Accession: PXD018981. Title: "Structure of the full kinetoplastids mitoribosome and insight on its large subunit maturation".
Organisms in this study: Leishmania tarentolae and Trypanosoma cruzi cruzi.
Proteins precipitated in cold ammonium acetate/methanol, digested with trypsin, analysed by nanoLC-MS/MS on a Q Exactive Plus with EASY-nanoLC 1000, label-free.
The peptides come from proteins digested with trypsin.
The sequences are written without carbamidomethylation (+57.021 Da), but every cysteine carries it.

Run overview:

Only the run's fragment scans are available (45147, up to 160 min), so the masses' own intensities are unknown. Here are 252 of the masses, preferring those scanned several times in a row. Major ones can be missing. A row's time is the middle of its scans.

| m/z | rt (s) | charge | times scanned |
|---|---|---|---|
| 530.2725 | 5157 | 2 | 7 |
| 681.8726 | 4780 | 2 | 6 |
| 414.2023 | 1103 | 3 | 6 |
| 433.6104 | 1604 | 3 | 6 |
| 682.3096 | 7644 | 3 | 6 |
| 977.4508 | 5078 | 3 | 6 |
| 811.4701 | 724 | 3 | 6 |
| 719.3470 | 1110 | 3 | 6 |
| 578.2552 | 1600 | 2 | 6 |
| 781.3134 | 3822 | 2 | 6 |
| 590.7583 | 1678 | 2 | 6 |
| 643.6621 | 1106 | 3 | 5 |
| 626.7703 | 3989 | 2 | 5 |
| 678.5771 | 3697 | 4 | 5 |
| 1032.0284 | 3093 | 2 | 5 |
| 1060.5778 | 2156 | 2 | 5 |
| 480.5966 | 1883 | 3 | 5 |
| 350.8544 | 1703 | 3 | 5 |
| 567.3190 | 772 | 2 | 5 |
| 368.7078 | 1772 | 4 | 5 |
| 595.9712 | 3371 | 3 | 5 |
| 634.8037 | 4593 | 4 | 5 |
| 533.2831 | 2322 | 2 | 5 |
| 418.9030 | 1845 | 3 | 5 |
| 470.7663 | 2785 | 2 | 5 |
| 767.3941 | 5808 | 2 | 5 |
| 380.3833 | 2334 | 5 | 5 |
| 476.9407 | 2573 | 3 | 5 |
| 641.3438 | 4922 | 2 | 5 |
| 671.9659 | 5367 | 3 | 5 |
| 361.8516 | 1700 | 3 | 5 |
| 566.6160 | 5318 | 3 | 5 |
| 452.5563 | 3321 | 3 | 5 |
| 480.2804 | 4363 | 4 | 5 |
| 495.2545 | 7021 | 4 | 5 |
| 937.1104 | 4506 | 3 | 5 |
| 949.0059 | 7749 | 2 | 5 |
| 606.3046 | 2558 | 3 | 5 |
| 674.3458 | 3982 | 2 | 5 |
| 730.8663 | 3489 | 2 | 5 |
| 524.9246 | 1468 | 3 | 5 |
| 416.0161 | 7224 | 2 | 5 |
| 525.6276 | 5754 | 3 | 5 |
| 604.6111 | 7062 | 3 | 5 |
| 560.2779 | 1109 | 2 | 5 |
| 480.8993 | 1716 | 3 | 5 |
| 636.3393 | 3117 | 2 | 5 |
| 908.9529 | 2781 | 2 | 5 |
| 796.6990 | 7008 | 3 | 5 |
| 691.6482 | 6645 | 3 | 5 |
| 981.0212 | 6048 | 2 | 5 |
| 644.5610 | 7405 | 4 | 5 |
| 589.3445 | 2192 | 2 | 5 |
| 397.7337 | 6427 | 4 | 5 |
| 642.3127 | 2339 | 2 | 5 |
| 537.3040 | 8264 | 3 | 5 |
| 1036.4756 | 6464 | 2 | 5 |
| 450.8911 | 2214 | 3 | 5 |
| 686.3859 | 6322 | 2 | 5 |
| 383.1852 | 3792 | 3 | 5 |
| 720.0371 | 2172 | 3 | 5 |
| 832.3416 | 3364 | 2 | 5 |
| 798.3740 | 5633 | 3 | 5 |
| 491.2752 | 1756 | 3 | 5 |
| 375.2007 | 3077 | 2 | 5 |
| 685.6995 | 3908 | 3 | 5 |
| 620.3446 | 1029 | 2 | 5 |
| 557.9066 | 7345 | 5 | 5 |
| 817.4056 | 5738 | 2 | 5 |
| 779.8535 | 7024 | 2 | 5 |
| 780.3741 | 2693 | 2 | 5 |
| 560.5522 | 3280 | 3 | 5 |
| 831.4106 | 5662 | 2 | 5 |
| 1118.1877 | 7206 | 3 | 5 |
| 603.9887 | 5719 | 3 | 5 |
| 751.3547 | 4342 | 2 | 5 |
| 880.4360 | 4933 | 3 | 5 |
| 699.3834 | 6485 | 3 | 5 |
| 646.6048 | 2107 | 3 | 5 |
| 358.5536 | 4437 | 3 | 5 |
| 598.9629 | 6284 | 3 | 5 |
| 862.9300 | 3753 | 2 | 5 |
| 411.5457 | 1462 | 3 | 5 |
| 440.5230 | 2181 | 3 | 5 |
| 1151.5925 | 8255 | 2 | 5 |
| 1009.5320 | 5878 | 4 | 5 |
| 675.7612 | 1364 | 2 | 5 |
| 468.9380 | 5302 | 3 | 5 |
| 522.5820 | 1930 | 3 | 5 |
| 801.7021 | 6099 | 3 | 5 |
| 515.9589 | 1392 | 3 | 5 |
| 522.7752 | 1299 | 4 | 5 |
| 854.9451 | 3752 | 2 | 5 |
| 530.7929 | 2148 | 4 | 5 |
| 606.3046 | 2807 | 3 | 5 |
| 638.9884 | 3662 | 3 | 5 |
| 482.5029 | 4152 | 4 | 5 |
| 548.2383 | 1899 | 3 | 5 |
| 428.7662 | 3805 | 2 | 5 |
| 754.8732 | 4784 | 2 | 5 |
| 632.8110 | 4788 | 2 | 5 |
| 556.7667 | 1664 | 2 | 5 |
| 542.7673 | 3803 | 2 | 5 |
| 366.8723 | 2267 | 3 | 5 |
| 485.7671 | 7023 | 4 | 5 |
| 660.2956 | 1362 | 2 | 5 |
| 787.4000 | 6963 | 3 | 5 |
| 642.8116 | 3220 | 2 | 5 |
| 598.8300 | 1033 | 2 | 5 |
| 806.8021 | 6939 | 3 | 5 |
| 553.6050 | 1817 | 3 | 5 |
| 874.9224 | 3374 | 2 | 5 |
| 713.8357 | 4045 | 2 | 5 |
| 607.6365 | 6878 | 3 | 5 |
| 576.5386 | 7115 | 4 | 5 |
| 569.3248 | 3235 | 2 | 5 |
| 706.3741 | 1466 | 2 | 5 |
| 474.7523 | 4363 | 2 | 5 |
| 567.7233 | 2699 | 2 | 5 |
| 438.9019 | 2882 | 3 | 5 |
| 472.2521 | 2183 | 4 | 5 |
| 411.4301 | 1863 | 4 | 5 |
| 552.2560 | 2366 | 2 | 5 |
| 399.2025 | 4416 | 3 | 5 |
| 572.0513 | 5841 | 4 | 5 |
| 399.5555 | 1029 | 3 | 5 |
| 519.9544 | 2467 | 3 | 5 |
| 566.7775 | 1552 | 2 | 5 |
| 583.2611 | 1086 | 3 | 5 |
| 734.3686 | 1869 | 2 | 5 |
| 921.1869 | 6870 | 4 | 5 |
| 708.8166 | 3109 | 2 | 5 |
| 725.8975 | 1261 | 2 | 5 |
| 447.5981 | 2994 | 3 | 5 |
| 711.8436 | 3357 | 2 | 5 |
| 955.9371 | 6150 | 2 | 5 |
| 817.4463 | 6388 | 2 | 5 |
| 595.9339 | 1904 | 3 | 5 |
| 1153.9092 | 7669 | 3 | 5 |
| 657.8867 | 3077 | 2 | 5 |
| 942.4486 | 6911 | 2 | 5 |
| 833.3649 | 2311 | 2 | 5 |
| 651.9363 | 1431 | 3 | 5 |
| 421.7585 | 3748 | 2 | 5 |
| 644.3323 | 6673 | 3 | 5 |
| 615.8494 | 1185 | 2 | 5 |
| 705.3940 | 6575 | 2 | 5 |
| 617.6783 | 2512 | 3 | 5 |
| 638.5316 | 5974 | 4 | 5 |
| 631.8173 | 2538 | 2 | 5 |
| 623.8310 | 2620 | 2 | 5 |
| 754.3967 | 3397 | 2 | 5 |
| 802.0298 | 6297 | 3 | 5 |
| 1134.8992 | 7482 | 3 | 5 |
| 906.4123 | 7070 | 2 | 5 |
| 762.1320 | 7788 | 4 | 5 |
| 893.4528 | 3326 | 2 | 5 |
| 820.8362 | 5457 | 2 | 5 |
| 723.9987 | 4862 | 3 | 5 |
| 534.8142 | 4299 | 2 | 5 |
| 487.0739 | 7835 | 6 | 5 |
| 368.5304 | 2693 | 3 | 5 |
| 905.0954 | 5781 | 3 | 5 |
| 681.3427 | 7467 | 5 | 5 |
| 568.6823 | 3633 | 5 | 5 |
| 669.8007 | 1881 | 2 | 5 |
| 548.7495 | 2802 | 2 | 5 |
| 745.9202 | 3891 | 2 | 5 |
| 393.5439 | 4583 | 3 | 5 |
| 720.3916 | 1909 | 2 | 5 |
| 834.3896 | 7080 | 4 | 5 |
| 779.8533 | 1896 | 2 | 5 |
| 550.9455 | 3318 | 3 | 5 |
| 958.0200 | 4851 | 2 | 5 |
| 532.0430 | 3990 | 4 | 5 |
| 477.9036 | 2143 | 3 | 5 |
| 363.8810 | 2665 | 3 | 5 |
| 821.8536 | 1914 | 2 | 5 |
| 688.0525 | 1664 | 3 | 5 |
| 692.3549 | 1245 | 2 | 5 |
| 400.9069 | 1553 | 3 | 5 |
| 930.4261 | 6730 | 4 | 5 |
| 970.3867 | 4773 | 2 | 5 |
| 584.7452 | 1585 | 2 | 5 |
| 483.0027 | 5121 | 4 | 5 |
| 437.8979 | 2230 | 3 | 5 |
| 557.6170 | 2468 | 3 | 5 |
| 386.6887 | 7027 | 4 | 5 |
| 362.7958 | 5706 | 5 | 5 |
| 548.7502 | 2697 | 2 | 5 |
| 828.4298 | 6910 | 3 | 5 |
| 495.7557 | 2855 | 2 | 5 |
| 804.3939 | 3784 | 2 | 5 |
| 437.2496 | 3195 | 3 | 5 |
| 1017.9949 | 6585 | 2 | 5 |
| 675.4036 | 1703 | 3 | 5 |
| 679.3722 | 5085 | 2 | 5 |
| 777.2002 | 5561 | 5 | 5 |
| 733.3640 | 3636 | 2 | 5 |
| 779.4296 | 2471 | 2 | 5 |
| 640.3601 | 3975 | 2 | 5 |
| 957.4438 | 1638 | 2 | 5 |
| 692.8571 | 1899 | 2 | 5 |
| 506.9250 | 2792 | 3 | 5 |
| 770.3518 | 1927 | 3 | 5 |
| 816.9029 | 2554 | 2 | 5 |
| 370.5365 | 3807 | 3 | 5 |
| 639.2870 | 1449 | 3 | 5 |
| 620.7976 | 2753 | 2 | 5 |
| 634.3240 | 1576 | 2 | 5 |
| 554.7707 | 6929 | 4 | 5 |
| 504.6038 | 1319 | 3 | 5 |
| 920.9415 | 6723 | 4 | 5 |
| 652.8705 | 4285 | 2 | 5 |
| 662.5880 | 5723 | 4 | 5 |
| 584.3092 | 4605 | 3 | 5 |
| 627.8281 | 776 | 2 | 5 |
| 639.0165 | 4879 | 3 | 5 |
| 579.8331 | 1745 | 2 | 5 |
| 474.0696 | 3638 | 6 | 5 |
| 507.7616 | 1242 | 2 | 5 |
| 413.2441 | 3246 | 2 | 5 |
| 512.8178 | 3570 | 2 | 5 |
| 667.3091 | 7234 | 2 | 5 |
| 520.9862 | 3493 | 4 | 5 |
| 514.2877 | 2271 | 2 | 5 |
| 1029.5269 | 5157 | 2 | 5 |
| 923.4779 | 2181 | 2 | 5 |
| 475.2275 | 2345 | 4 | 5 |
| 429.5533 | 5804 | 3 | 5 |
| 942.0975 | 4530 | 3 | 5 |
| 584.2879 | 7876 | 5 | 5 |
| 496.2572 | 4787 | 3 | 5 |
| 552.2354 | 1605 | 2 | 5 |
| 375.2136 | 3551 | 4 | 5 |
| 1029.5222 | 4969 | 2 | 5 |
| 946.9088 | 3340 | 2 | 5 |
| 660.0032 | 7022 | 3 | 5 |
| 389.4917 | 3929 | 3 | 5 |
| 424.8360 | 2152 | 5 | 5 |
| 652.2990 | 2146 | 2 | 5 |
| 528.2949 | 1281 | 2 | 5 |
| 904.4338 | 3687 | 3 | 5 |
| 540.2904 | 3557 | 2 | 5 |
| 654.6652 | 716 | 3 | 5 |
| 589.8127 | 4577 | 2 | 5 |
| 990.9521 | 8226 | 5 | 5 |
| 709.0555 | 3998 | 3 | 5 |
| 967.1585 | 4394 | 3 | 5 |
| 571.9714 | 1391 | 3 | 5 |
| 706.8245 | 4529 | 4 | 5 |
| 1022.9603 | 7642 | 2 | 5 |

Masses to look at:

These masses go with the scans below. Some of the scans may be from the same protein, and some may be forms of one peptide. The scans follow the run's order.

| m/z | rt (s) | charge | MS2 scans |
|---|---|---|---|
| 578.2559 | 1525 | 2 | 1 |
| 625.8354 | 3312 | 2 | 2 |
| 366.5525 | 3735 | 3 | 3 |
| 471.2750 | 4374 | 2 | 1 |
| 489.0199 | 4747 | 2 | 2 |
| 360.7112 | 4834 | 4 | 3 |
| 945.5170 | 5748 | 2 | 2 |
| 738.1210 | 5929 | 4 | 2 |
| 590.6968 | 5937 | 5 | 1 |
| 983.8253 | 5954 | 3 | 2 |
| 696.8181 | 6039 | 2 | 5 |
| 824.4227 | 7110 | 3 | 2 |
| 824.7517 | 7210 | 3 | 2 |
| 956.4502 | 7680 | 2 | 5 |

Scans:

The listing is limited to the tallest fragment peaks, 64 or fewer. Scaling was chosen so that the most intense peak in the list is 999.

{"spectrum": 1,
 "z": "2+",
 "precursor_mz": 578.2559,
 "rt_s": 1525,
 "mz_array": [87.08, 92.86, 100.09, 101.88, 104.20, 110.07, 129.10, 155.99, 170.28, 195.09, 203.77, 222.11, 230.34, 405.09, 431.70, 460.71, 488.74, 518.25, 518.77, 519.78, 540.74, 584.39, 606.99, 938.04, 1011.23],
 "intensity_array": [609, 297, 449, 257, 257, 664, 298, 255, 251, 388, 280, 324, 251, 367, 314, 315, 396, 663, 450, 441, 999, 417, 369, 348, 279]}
Peak identities: none made
Proposed sequence: not identified

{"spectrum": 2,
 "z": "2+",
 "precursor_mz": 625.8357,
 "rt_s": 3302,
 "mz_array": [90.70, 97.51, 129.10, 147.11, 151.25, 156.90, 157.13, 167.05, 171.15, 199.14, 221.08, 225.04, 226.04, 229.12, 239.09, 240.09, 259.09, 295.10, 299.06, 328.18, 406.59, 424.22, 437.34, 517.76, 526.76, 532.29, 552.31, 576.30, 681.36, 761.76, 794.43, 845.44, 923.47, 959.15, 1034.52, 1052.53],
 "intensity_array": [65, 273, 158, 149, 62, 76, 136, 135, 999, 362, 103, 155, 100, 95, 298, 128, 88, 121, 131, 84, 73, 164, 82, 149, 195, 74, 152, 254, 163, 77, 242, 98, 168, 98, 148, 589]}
Peak identities: 129.10 y1-H2O | 147.11 y1 | 171.15 a2 | 199.14 b2 | 229.12 internal VE | 259.09 internal EE | 328.18 b3 | 424.22 y4 | 517.76 y9-H2O++ | 526.76 y9++ | 552.31 y5 | 576.30 y10++ | 681.36 y6 | 794.43 y7 | 923.47 y8 | 1034.52 y9-H2O | 1052.53 y9
Proposed sequence: VVEELEKGYGK
Reliability: confident
Source protein: Uncharacterized protein (C3747_258g29, A0A2V2VLX2, Trypanosoma cruzi)

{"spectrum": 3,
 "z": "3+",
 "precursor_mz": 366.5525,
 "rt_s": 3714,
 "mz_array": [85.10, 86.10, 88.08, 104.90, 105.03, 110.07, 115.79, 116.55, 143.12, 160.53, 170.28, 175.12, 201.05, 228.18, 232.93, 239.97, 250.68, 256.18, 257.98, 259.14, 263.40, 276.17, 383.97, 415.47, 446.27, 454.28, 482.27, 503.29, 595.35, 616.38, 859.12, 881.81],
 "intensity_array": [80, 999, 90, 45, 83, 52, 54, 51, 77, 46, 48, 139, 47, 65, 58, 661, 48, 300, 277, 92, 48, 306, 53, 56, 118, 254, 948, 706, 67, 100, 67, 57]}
Peak identities: 86.10 L/I immonium | 175.12 y1 | 228.18 a2 | 256.18 b2 | 259.14 y2-NH3 | 276.17 y2 | 446.27 y4 | 454.28 a4 | 482.27 b4 | 503.29 y5 | 595.35 b5 | 616.38 y6
Proposed sequence: RVPELGGITR
Reliability: confident
Source protein: Uncharacterized protein (C3747_258g29, A0A2V2VLX2, Trypanosoma cruzi)

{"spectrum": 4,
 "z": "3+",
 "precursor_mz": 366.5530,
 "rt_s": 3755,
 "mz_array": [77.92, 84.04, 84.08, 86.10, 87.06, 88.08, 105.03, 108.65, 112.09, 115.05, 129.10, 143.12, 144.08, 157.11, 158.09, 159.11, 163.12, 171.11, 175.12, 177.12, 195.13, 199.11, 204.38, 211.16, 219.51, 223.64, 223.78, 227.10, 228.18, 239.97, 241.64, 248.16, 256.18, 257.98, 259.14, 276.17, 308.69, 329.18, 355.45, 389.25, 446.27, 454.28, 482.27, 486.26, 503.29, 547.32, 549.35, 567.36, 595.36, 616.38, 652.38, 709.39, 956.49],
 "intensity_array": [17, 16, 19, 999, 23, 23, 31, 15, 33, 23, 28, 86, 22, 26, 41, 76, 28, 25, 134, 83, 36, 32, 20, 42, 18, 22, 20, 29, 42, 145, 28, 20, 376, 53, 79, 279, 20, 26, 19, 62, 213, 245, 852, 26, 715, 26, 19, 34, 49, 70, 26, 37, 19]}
The same precursor as scan 3. Shared peaks include scan 3's b2, b4, b5, y1, y2, y4, y5 and y6.
Peak identities: 84.04 E-H2O immonium | 86.10 L/I immonium | 87.06 internal GG-CO | 112.09 R-NH3 immonium | 115.05 internal GG | 143.12 internal LG-CO | 157.11 y1-H2O | 158.09 y1-NH3 | 171.11 internal LG | 175.12 y1 | 177.12 b3++ | 195.13 y3++ | 199.11 internal PE-CO | 223.64 y4++ | 227.10 internal PE | 228.18 a2 | 241.64 b4++ | 256.18 b2 | 259.14 y2-NH3 | 276.17 y2 | 308.69 y6++ | 329.18 internal GGIT | 389.25 y3 | 446.27 y4 | 454.28 a4 | 482.27 b4 | 486.26 y5-NH3 | 503.29 y5 | 567.36 a5 | 595.36 b5 | 616.38 y6 | 652.38 b6 | 709.39 b7
Proposed sequence: RVPELGGITR
Reliability: confident
Source protein: Uncharacterized protein (C3747_258g29, A0A2V2VLX2, Trypanosoma cruzi)

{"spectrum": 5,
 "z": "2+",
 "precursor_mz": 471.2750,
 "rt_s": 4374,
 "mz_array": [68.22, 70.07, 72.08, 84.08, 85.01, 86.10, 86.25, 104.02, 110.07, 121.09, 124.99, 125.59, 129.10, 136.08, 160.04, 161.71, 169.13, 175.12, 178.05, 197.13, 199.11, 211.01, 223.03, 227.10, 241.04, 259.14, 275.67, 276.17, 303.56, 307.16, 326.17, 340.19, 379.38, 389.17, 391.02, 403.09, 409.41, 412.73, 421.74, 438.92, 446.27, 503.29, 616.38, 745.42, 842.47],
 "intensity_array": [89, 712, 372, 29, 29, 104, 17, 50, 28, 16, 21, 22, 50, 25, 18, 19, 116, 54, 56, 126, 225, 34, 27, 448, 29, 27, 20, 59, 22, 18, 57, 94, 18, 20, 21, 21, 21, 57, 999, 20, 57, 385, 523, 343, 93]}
Relative to scan 3, this peptide measures about 156.10 Da lighter. Shared peaks include that scan's y1, y2, y4, y5 and y6. Moved by the same mass: that scan's b4 to 326.17 (b3 here).
Peak identities: 70.07 P immonium | 72.08 V immonium | 86.10 L/I immonium | 169.13 a2 | 175.12 y1 | 197.13 b2 | 199.11 internal PE-CO | 227.10 internal PE | 259.14 y2-NH3 | 276.17 y2 | 326.17 b3 | 340.19 internal PEL | 412.73 y8-H2O++ | 421.74 y8++ | 446.27 y4 | 503.29 y5 | 616.38 y6 | 745.42 y7 | 842.47 y8
Proposed sequence: VPELGGITR
Reliability: confident
Source protein: Uncharacterized protein (C3747_258g29, A0A2V2VLX2, Trypanosoma cruzi)

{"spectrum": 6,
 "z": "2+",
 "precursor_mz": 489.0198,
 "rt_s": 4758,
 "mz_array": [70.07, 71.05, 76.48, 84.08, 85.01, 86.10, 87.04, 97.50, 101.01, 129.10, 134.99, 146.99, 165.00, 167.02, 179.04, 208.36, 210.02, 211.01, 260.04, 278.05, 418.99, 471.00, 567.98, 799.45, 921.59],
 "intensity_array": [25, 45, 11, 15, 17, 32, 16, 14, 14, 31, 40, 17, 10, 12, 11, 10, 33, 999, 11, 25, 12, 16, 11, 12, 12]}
Peak identities: none made
Proposed sequence: none found

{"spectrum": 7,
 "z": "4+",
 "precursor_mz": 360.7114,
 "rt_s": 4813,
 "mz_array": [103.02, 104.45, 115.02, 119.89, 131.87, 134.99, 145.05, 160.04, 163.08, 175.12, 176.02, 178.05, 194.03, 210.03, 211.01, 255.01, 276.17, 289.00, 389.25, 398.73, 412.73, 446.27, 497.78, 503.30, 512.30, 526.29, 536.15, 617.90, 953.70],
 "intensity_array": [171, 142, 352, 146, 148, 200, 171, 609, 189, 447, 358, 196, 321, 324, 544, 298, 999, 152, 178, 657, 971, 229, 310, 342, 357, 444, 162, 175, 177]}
Compared with scan 4, the neutral mass is about 342.18 Da heavier. The peaks in common include that scan's y1, y2, y3, y4 and y5. Moved by the same mass, divided by the ion's charge: that scan's b4++ to 412.73 (b6++ here).
Peak identities: 175.12 y1 | 276.17 y2 | 389.25 y3 | 412.73 b6++ | 446.27 y4 | 497.78 b8++ | 503.30 y5 | 526.29 b9++
Proposed sequence: WRRVPELGGITR
Reliability: confident
Source protein: Uncharacterized protein (C3747_258g29, A0A2V2VLX2, Trypanosoma cruzi)

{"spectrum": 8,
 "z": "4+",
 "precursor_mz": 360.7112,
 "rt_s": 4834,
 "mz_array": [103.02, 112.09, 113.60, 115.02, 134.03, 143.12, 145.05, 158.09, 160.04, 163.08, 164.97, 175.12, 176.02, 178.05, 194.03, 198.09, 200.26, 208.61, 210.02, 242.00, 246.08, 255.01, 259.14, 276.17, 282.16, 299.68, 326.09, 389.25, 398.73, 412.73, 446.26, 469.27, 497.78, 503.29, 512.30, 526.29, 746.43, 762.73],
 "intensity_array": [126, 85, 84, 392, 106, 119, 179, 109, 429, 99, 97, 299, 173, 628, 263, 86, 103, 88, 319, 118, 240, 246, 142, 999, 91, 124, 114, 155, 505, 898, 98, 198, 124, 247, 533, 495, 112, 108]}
Same precursor as scan 7 and at about the same time. Shared peaks include scan 7's b6++, b8++, b9++, y1, y2, y3 and y5.
Peak identities: 112.09 R-NH3 immonium | 158.09 y1-NH3 | 175.12 y1 | 259.14 y2-NH3 | 276.17 y2 | 299.68 b4++ | 389.25 y3 | 412.73 b6++ | 469.27 b7++ | 497.78 b8++ | 503.29 y5 | 526.29 b9++
Proposed sequence: WRRVPELGGITR
Reliability: confident
Source protein: Uncharacterized protein (C3747_258g29, A0A2V2VLX2, Trypanosoma cruzi)

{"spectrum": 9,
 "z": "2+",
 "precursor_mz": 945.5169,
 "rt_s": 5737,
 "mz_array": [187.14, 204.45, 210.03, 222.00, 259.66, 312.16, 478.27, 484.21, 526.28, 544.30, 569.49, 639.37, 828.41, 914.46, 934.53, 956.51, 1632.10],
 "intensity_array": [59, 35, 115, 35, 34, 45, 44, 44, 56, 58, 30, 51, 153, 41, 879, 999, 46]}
Peak identities: none made
Proposed sequence: no peptide assigned

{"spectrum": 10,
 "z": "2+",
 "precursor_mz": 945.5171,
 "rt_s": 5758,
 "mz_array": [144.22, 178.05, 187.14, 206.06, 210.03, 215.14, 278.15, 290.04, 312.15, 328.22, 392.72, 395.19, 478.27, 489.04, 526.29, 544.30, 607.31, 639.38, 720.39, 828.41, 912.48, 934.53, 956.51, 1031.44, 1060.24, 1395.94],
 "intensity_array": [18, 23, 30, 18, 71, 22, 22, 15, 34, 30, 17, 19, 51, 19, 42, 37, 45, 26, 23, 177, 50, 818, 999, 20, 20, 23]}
Peak identities: none made
Proposed sequence: unassigned

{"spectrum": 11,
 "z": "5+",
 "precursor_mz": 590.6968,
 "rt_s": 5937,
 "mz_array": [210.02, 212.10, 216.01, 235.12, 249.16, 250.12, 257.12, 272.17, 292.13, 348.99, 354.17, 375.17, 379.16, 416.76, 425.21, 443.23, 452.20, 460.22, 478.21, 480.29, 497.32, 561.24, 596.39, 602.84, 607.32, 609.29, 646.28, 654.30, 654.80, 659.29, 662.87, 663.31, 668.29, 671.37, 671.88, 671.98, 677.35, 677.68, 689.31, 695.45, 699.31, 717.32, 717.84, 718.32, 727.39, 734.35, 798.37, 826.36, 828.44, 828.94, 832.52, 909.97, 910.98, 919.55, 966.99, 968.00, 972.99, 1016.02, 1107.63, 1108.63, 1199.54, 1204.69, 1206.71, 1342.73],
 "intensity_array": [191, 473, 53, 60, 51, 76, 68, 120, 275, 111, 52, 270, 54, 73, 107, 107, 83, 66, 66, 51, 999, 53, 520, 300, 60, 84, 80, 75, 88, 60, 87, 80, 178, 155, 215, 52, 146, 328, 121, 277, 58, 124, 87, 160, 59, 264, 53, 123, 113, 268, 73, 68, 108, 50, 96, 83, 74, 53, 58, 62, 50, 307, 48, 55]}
Peak identities: 212.10 internal PN | 235.12 internal HP | 249.16 y4++ | 257.12 internal ANA | 272.17 y2 | 292.13 b2 | 375.17 internal PNY | 379.16 b3 | 416.76 y7++ | 425.21 internal TSHV | 452.20 internal WQH | 460.22 b4-H2O | 478.21 internal YWQ | 480.29 y4-NH3 | 497.32 y4 | 561.24 internal WPNY | 596.39 y5 | 602.84 y11++ | 646.28 b6-NH3 | 663.31 b6 | 671.37 y12++ | 677.35 y17+++ | 677.68 y17+++ 13C | 695.45 y6 | 717.32 b7-NH3 | 734.35 b7 | 826.36 internal PNYWQH | 828.44 y14++ | 832.52 y7 | 909.97 y15++ | 919.55 y8 | 966.99 y16++ | 1107.63 y10 | 1108.63 y10 13C | 1204.69 y11
Proposed sequence: YQSVANAWPNYWQHPSTSHVVPKPR
Reliability: confident
Source protein: Uncharacterized protein (C3747_258g29, A0A2V2VLX2, Trypanosoma cruzi)

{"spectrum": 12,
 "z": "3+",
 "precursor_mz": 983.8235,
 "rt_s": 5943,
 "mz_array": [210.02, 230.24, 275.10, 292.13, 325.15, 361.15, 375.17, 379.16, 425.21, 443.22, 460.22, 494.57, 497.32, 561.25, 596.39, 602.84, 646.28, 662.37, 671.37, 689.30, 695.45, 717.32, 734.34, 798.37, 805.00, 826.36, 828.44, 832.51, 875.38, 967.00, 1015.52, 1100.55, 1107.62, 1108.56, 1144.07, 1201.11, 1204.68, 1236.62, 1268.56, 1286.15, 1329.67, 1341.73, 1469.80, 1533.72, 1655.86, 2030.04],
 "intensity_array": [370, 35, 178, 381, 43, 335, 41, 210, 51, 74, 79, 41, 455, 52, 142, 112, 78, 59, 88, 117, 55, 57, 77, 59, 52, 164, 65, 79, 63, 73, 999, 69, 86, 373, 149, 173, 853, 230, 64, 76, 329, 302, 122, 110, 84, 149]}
Same neutral mass as scan 11, at another charge and at about the same time. Shared peaks include scan 11's y6, y7, y10, y11, y11++, y12++, y14++ and y16++.
Peak identities: 275.10 b2-NH3 | 292.13 b2 | 361.15 b3-H2O | 379.16 b3 | 425.21 internal TSHV | 460.22 b4-H2O | 497.32 y4 | 561.25 internal WPNY | 596.39 y5 | 602.84 y11++ | 646.28 b6-NH3 | 662.37 y12-H2O++ | 671.37 y12++ | 689.30 internal PNYWQ | 695.45 y6 | 717.32 b7-NH3 | 734.34 b7 | 826.36 internal PNYWQH | 828.44 y14++ | 832.51 y7 | 967.00 y16++ | 1015.52 y17++ | 1107.62 y10 | 1108.56 y18++ | 1144.07 y19++ | 1201.11 y20++ | 1204.68 y11 | 1236.62 y21++ | 1286.15 y22++ | 1329.67 y23++ | 1341.73 y12 | 1469.80 y13 | 1655.86 y14 | 2030.04 y17
Proposed sequence: YQSVANAWPNYWQHPSTSHVVPKPR
Reliability: confident
Source protein: Uncharacterized protein (C3747_258g29, A0A2V2VLX2, Trypanosoma cruzi)

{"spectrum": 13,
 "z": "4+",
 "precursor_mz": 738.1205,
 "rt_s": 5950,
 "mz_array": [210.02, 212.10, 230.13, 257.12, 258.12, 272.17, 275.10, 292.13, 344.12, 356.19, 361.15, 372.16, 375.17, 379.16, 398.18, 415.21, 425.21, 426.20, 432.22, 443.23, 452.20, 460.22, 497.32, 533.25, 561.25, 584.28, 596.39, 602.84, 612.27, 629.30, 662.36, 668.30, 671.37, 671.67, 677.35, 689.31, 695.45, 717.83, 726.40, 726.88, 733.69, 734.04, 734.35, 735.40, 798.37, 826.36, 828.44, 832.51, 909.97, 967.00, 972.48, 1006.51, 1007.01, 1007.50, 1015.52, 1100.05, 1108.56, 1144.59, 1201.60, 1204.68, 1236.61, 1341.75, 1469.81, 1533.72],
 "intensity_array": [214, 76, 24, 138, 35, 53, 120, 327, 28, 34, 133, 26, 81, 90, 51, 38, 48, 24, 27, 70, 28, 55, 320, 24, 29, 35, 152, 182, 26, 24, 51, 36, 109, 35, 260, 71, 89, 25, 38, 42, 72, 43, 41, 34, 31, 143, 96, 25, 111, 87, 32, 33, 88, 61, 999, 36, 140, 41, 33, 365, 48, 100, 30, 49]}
Same neutral mass as scan 12, in a different charge state and at about the same time. Recurring here: that scan's y11++, y12, y12++, y14++, y16++, y17++, y18++ and y21++.
Peak identities: 212.10 internal PN | 230.13 internal AW-CO | 257.12 internal ANA | 258.12 internal AW | 272.17 y2 | 275.10 b2-NH3 | 292.13 b2 | 356.19 internal VANA | 361.15 b3-H2O | 372.16 internal NAW | 375.17 internal PNY | 379.16 b3 | 398.18 internal WPN | 425.21 internal TSHV | 452.20 internal WQH | 460.22 b4-H2O | 497.32 y4 | 561.25 internal WPNY | 596.39 y5 | 602.84 y11++ | 662.36 y12-H2O++ | 671.37 y12++ | 677.35 y17+++ | 695.45 y6 | 726.40 y13-H2O++ | 726.88 y13-NH3++ | 734.35 b7 | 735.40 y13++ | 826.36 internal PNYWQH | 828.44 y14++ | 832.51 y7 | 909.97 y15++ | 967.00 y16++ | 1006.51 y17-H2O++ | 1007.01 y17-NH3++ | 1015.52 y17++ | 1100.05 y18-NH3++ | 1108.56 y18++ | 1204.68 y11 | 1236.61 y21++ | 1341.75 y12
Proposed sequence: YQSVANAWPNYWQHPSTSHVVPKPR
Reliability: confident
Source protein: Uncharacterized protein (C3747_258g29, A0A2V2VLX2, Trypanosoma cruzi)

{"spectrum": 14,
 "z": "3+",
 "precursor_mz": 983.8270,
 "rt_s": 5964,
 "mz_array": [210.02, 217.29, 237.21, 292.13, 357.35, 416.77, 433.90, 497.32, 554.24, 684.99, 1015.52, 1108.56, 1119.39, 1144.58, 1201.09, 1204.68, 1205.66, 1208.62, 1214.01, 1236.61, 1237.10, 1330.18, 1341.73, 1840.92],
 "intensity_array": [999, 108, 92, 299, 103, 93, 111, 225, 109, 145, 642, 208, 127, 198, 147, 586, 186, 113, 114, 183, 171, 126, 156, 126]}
The same neutral mass as scan 13, in a different charge state and at about the same time. Recurring here: scan 13's b2, y4, y11, y12, y17++, y18++ and y21++.
Peak identities: 292.13 b2 | 497.32 y4 | 1015.52 y17++ | 1108.56 y18++ | 1201.09 y20++ | 1204.68 y11 | 1236.61 y21++ | 1341.73 y12
Proposed sequence: YQSVANAWPNYWQHPSTSHVVPKPR
Reliability: fairly confident
Source protein: Uncharacterized protein (C3747_258g29, A0A2V2VLX2, Trypanosoma cruzi)

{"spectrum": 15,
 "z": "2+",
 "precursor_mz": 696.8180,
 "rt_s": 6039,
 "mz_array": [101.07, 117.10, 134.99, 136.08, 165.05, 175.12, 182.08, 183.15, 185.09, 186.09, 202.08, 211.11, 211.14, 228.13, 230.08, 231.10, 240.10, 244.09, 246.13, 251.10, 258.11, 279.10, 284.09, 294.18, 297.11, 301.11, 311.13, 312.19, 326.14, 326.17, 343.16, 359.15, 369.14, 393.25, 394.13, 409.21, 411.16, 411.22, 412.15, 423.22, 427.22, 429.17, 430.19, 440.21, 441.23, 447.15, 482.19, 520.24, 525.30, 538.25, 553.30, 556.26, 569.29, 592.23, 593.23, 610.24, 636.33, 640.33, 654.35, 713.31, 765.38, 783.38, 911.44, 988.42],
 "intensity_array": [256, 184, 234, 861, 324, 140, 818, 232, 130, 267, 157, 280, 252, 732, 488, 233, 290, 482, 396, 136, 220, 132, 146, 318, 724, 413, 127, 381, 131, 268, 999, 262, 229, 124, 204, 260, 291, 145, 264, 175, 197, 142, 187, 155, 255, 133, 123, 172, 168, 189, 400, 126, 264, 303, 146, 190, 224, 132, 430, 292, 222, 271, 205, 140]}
Peak identities: 101.07 Q immonium | 136.08 Y immonium | 182.08 y1 | 183.15 internal PL-CO | 186.09 internal AN | 202.08 internal ND-CO | 211.11 b2-NH3 | 211.14 internal PL | 228.13 b2 | 230.08 internal ND | 231.10 internal TE | 240.10 internal EQ-H2O | 244.09 internal QD | 258.11 internal EQ | 279.10 y2-H2O | 294.18 internal PLT-H2O | 297.11 y2 | 301.11 internal AND | 312.19 internal PLT | 326.14 b3-NH3 | 326.17 internal DPL | 343.16 b3 | 359.15 internal TEQ | 394.13 y3-NH3 | 411.16 y3 | 427.22 internal DPLT | 429.17 internal QAND | 430.19 internal TEQA | 440.21 b4 | 441.23 internal PLTE | 482.19 y4 | 525.30 a5 | 553.30 b5 | 569.29 internal PLTEQ | 592.23 y5-H2O | 593.23 y5-NH3 | 610.24 y5 | 636.33 b6-H2O | 640.33 internal PLTEQA | 654.35 b6 | 765.38 b7-H2O | 783.38 b7 | 911.44 b8
Proposed sequence: VQDPLTEQANDY
Reliability: confident
Source protein: Uncharacterized protein (C3747_258g29, A0A2V2VLX2, Trypanosoma cruzi)

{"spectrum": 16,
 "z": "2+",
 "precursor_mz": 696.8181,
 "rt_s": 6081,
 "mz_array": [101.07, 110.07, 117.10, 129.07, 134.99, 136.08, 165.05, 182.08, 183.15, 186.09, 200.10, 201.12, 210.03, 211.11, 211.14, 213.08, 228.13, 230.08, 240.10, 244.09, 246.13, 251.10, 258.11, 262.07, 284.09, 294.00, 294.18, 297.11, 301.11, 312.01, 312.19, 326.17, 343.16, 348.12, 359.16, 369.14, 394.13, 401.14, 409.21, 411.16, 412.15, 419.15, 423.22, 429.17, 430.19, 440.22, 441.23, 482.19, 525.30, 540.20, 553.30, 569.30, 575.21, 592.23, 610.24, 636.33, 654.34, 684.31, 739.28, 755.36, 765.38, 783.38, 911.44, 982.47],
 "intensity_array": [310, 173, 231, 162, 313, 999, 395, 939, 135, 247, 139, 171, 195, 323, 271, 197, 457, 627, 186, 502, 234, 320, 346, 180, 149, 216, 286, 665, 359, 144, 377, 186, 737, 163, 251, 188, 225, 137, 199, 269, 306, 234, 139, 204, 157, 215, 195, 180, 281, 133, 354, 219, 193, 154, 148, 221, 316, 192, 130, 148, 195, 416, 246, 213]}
The same precursor as scan 15. Recurring here: that scan's b5, b6, b7, b8, y1, y2, y4 and y5.
Peak identities: 101.07 Q immonium | 136.08 Y immonium | 182.08 y1 | 183.15 internal PL-CO | 186.09 internal AN | 200.10 internal QA | 211.11 b2-NH3 | 211.14 internal PL | 213.08 internal DP | 228.13 b2 | 230.08 internal ND | 240.10 internal EQ-H2O | 244.09 internal QD | 258.11 internal EQ | 294.18 internal PLT-H2O | 297.11 y2 | 301.11 internal AND | 312.19 internal PLT | 326.17 internal DPL | 343.16 b3 | 359.16 internal TEQ | 394.13 y3-NH3 | 429.17 internal QAND | 430.19 internal TEQA | 440.22 b4 | 441.23 internal PLTE | 482.19 y4 | 525.30 a5 | 553.30 b5 | 592.23 y5-H2O | 610.24 y5 | 636.33 b6-H2O | 654.34 b6 | 739.28 y6 | 765.38 b7-H2O | 783.38 b7 | 911.44 b8 | 982.47 b9
Proposed sequence: VQDPLTEQANDY
Reliability: confident
Source protein: Uncharacterized protein (C3747_258g29, A0A2V2VLX2, Trypanosoma cruzi)

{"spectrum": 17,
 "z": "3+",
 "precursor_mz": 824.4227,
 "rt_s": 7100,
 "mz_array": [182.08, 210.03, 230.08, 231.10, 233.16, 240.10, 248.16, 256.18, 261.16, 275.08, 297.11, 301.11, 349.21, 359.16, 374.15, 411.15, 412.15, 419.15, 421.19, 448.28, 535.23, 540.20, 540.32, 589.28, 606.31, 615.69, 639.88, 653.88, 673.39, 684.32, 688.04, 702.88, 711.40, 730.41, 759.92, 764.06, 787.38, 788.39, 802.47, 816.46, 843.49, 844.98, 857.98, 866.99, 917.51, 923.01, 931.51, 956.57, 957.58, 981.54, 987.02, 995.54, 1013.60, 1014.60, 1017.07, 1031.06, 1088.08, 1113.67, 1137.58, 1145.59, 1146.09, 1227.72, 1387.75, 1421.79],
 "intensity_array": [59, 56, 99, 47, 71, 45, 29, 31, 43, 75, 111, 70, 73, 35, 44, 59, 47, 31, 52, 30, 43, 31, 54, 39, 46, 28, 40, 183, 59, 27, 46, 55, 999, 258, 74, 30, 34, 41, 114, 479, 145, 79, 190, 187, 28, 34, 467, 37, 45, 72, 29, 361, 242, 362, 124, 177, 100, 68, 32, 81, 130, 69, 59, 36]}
Compared with scan 16, the neutral mass is about 1078.62 Da heavier. The peaks in common include that scan's y1 and y2. Moved by the same mass: scan 16's b3 to 1421.79 (b13 here).
Peak identities: 182.08 y1 | 230.08 internal ND | 231.10 internal TE | 256.18 b2 | 297.11 y2 | 301.11 internal AND | 359.16 internal TEQ | 411.15 y3 | 540.32 b10++ | 653.88 b12++ | 702.88 b13-NH3++ | 711.40 b13++ | 759.92 b14++ | 816.46 b15++ | 857.98 b16-H2O++ | 866.99 b16++ | 931.51 b17++ | 987.02 b18-NH3++ | 995.54 b18++ | 1031.06 b19++ | 1088.08 b20++ | 1145.59 b21++ | 1146.09 b21++ 13C | 1421.79 b13
Proposed sequence: RVPELGGITRVQDPLTEQANDY
Reliability: confident
Source protein: Uncharacterized protein (C3747_258g29, A0A2V2VLX2, Trypanosoma cruzi)
Probable co-eluting peptide: LFCNVGLLGPQVTTK [z=2] - 248.16 y2 | 261.16 b2 | 349.21 y3 | 421.19 b3 | 448.28 y4 | 535.23 b4 | 673.39 y6 | 730.41 y7 | 843.49 y8 | 1013.60 y10

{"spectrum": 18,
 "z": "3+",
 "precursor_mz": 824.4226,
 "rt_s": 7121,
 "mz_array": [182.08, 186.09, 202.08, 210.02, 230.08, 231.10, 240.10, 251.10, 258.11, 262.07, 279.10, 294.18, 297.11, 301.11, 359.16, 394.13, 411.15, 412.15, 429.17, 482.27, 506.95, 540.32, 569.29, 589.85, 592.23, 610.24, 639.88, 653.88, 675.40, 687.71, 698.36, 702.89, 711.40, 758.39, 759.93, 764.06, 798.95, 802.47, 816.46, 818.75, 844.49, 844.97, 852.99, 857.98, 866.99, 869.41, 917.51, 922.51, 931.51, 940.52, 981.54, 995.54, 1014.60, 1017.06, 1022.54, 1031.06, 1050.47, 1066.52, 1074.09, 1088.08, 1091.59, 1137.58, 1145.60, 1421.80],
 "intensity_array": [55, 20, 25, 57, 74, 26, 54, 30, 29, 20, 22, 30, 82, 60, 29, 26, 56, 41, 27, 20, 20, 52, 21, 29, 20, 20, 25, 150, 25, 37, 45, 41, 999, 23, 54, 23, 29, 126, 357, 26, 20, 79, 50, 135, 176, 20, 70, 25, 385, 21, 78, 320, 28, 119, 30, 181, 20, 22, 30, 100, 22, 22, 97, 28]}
Same precursor as scan 17 and at about the same time. The peaks in common include scan 17's b17++, b18++, b19++, b20++, b21++, y1, y2 and y3.
Peak identities: 182.08 y1 | 186.09 internal AN | 202.08 internal ND-CO | 230.08 internal ND | 231.10 internal TE | 240.10 internal EQ-H2O | 258.11 internal EQ | 279.10 y2-H2O | 297.11 y2 | 301.11 internal AND | 359.16 internal TEQ | 394.13 y3-NH3 | 411.15 y3 | 429.17 internal QAND | 482.27 b4 | 540.32 b10++ | 569.29 internal PLTEQ | 589.85 b11++ | 592.23 y5-H2O | 610.24 y5 | 653.88 b12++ | 711.40 b13++ | 759.93 b14++ | 816.46 b15++ | 818.75 p-NH3+++ | 857.98 b16-H2O++ | 866.99 b16++ | 922.51 b17-H2O++ | 931.51 b17++ | 995.54 b18++ | 1022.54 b19-NH3++ | 1031.06 b19++ | 1050.47 y9 | 1088.08 b20++ | 1145.60 b21++ | 1421.80 b13
Proposed sequence: RVPELGGITRVQDPLTEQANDY
Reliability: confident
Source protein: Uncharacterized protein (C3747_258g29, A0A2V2VLX2, Trypanosoma cruzi)

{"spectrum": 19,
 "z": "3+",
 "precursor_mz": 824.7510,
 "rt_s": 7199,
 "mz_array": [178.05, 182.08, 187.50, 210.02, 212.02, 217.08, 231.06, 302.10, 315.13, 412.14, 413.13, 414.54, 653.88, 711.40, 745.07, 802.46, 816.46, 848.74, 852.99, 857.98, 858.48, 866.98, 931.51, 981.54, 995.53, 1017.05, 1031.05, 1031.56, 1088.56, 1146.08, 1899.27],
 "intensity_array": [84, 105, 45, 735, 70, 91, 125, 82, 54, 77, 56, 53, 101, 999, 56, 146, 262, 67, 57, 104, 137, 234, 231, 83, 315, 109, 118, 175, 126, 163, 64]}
Relative to scan 17, the neutral mass is about 0.98 Da heavier. Recurring here: scan 17's b12++, b13++, b15++, b16++, b17++, b18++, b19++ and y1. Shifted by that mass, divided by the ion's charge: scan 17's b20++ to 1088.56, b21++ to 1146.08, y3 to 412.14.
Peak identities: 182.08 y1 | 231.06 internal N(deam)D | 302.10 internal AN(deam)D | 315.13 internal QAN(deam) | 412.14 y3 | 653.88 b12++ | 711.40 b13++ | 816.46 b15++ | 857.98 b16-H2O++ | 858.48 b16-NH3++ | 866.98 b16++ | 931.51 b17++ | 995.53 b18++ | 1031.05 b19++ | 1031.56 b19++ 13C | 1088.56 b20++ | 1146.08 b21++
Proposed sequence: RVPELGGITRVQDPLTEQAN(deam)DY
Reliability: fairly confident
Source protein: Uncharacterized protein (C3747_258g29, A0A2V2VLX2, Trypanosoma cruzi)

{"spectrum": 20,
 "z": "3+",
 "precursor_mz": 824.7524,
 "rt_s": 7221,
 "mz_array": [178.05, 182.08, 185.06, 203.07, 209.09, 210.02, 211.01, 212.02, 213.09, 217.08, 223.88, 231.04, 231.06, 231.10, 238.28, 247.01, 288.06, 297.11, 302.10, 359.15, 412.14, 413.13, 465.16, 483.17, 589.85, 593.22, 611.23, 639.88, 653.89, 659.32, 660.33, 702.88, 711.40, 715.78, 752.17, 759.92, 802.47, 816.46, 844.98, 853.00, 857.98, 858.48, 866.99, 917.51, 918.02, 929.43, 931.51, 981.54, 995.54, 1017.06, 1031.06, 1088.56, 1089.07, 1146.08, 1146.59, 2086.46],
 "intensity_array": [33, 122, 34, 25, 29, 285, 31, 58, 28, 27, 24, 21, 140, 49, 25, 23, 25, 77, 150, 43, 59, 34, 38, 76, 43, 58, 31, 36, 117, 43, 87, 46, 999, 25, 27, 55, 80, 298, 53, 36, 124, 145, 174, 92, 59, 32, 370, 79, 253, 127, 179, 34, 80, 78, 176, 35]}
Same precursor as scan 19 and at about the same time. Recurring here: that scan's b16++, b17++, b18++, b19++, b20++, b21++, y1 and y3.
Peak identities: 182.08 y1 | 203.07 internal N(deam)D-CO | 213.09 internal DP | 231.06 internal N(deam)D | 231.10 internal TE | 297.11 y2 | 302.10 internal AN(deam)D | 412.14 y3 | 465.16 y4-H2O | 483.17 y4 | 589.85 b11++ | 593.22 y5-H2O | 611.23 y5 | 653.89 b12++ | 702.88 b13-NH3++ | 711.40 b13++ | 759.92 b14++ | 816.46 b15++ | 857.98 b16-H2O++ | 858.48 b16-NH3++ | 866.99 b16++ | 931.51 b17++ | 995.54 b18++ | 1031.06 b19++ | 1088.56 b20++ | 1089.07 b20++ 13C | 1146.08 b21++ | 1146.59 b21++ 13C
Proposed sequence: RVPELGGITRVQDPLTEQAN(deam)DY
Reliability: confident
Source protein: Uncharacterized protein (C3747_258g29, A0A2V2VLX2, Trypanosoma cruzi)

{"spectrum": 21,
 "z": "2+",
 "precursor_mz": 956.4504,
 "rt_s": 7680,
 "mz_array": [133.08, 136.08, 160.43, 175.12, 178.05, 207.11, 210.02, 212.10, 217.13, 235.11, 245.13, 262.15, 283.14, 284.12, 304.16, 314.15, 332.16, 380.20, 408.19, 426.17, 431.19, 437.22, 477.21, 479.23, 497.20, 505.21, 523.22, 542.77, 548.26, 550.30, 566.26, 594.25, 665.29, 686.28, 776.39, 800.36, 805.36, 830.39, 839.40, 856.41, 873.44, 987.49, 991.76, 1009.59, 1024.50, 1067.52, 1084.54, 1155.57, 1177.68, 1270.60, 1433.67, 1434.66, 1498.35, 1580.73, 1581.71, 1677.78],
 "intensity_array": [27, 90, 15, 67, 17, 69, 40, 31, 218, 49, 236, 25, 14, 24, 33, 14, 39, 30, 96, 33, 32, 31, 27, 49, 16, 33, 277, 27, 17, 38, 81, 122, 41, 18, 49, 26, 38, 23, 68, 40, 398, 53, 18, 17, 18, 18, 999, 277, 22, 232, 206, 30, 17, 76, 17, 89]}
Peak identities: 136.08 Y immonium | 175.12 y1 | 207.11 a2 | 212.10 internal PN | 217.13 internal PF-CO | 235.11 b2 | 245.13 internal PF | 283.14 internal APN | 284.12 internal DAP | 304.16 y2 | 314.15 b3-H2O | 332.16 b3 | 408.19 internal YPF | 426.17 internal FYD | 479.23 b4 | 497.20 internal FYDA | 523.22 internal PFYD | 542.77 y9++ | 550.30 y4 | 594.25 internal PFYDA | 776.39 y6 | 830.39 y14-H2O++ | 839.40 y14++ | 856.41 y7-NH3 | 873.44 y7 | 987.49 y8 | 1067.52 y9-NH3 | 1084.54 y9 | 1155.57 y10 | 1270.60 y11 | 1433.67 y12 | 1580.73 y13 | 1677.78 y14
Proposed sequence: AYPFYDAPNPPEFVER
Reliability: confident
Source protein: Uncharacterized protein (LtaPh_2624200, A0A640KK23, Leishmania tarentolae)

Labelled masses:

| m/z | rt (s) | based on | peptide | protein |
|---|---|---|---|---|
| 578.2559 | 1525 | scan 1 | unassigned | - |
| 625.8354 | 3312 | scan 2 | VVEELEKGYGK | Uncharacterized protein (A0A2V2VLX2) |
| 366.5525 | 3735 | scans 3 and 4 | RVPELGGITR | Uncharacterized protein (A0A2V2VLX2) |
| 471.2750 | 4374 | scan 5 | VPELGGITR | Uncharacterized protein (A0A2V2VLX2) |
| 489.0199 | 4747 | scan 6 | unassigned | - |
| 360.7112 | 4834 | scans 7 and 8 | WRRVPELGGITR | Uncharacterized protein (A0A2V2VLX2) |
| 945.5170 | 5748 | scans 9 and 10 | unassigned | - |
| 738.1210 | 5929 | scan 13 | YQSVANAWPNYWQHPSTSHVVPKPR | Uncharacterized protein (A0A2V2VLX2) |
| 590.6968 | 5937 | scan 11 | YQSVANAWPNYWQHPSTSHVVPKPR | Uncharacterized protein (A0A2V2VLX2) |
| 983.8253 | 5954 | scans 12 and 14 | YQSVANAWPNYWQHPSTSHVVPKPR | Uncharacterized protein (A0A2V2VLX2) |
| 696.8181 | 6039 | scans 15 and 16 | VQDPLTEQANDY | Uncharacterized protein (A0A2V2VLX2) |
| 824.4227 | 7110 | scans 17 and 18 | RVPELGGITRVQDPLTEQANDY | Uncharacterized protein (A0A2V2VLX2) |
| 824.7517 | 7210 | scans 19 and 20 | RVPELGGITRVQDPLTEQAN(deam)DY | Uncharacterized protein (A0A2V2VLX2) |
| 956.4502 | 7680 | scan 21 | AYPFYDAPNPPEFVER | Uncharacterized protein (A0A640KK23) |

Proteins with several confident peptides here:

- Scans 2, 3, 4, 5, 7, 8, 11, 12, 13, 14, 15, 16, 17, 18, 19 and 20: 7 peptides of Uncharacterized protein (C3747_258g29, A0A2V2VLX2, Trypanosoma cruzi). These scans cover residues 107-117 and 140-188 of its 188 residues.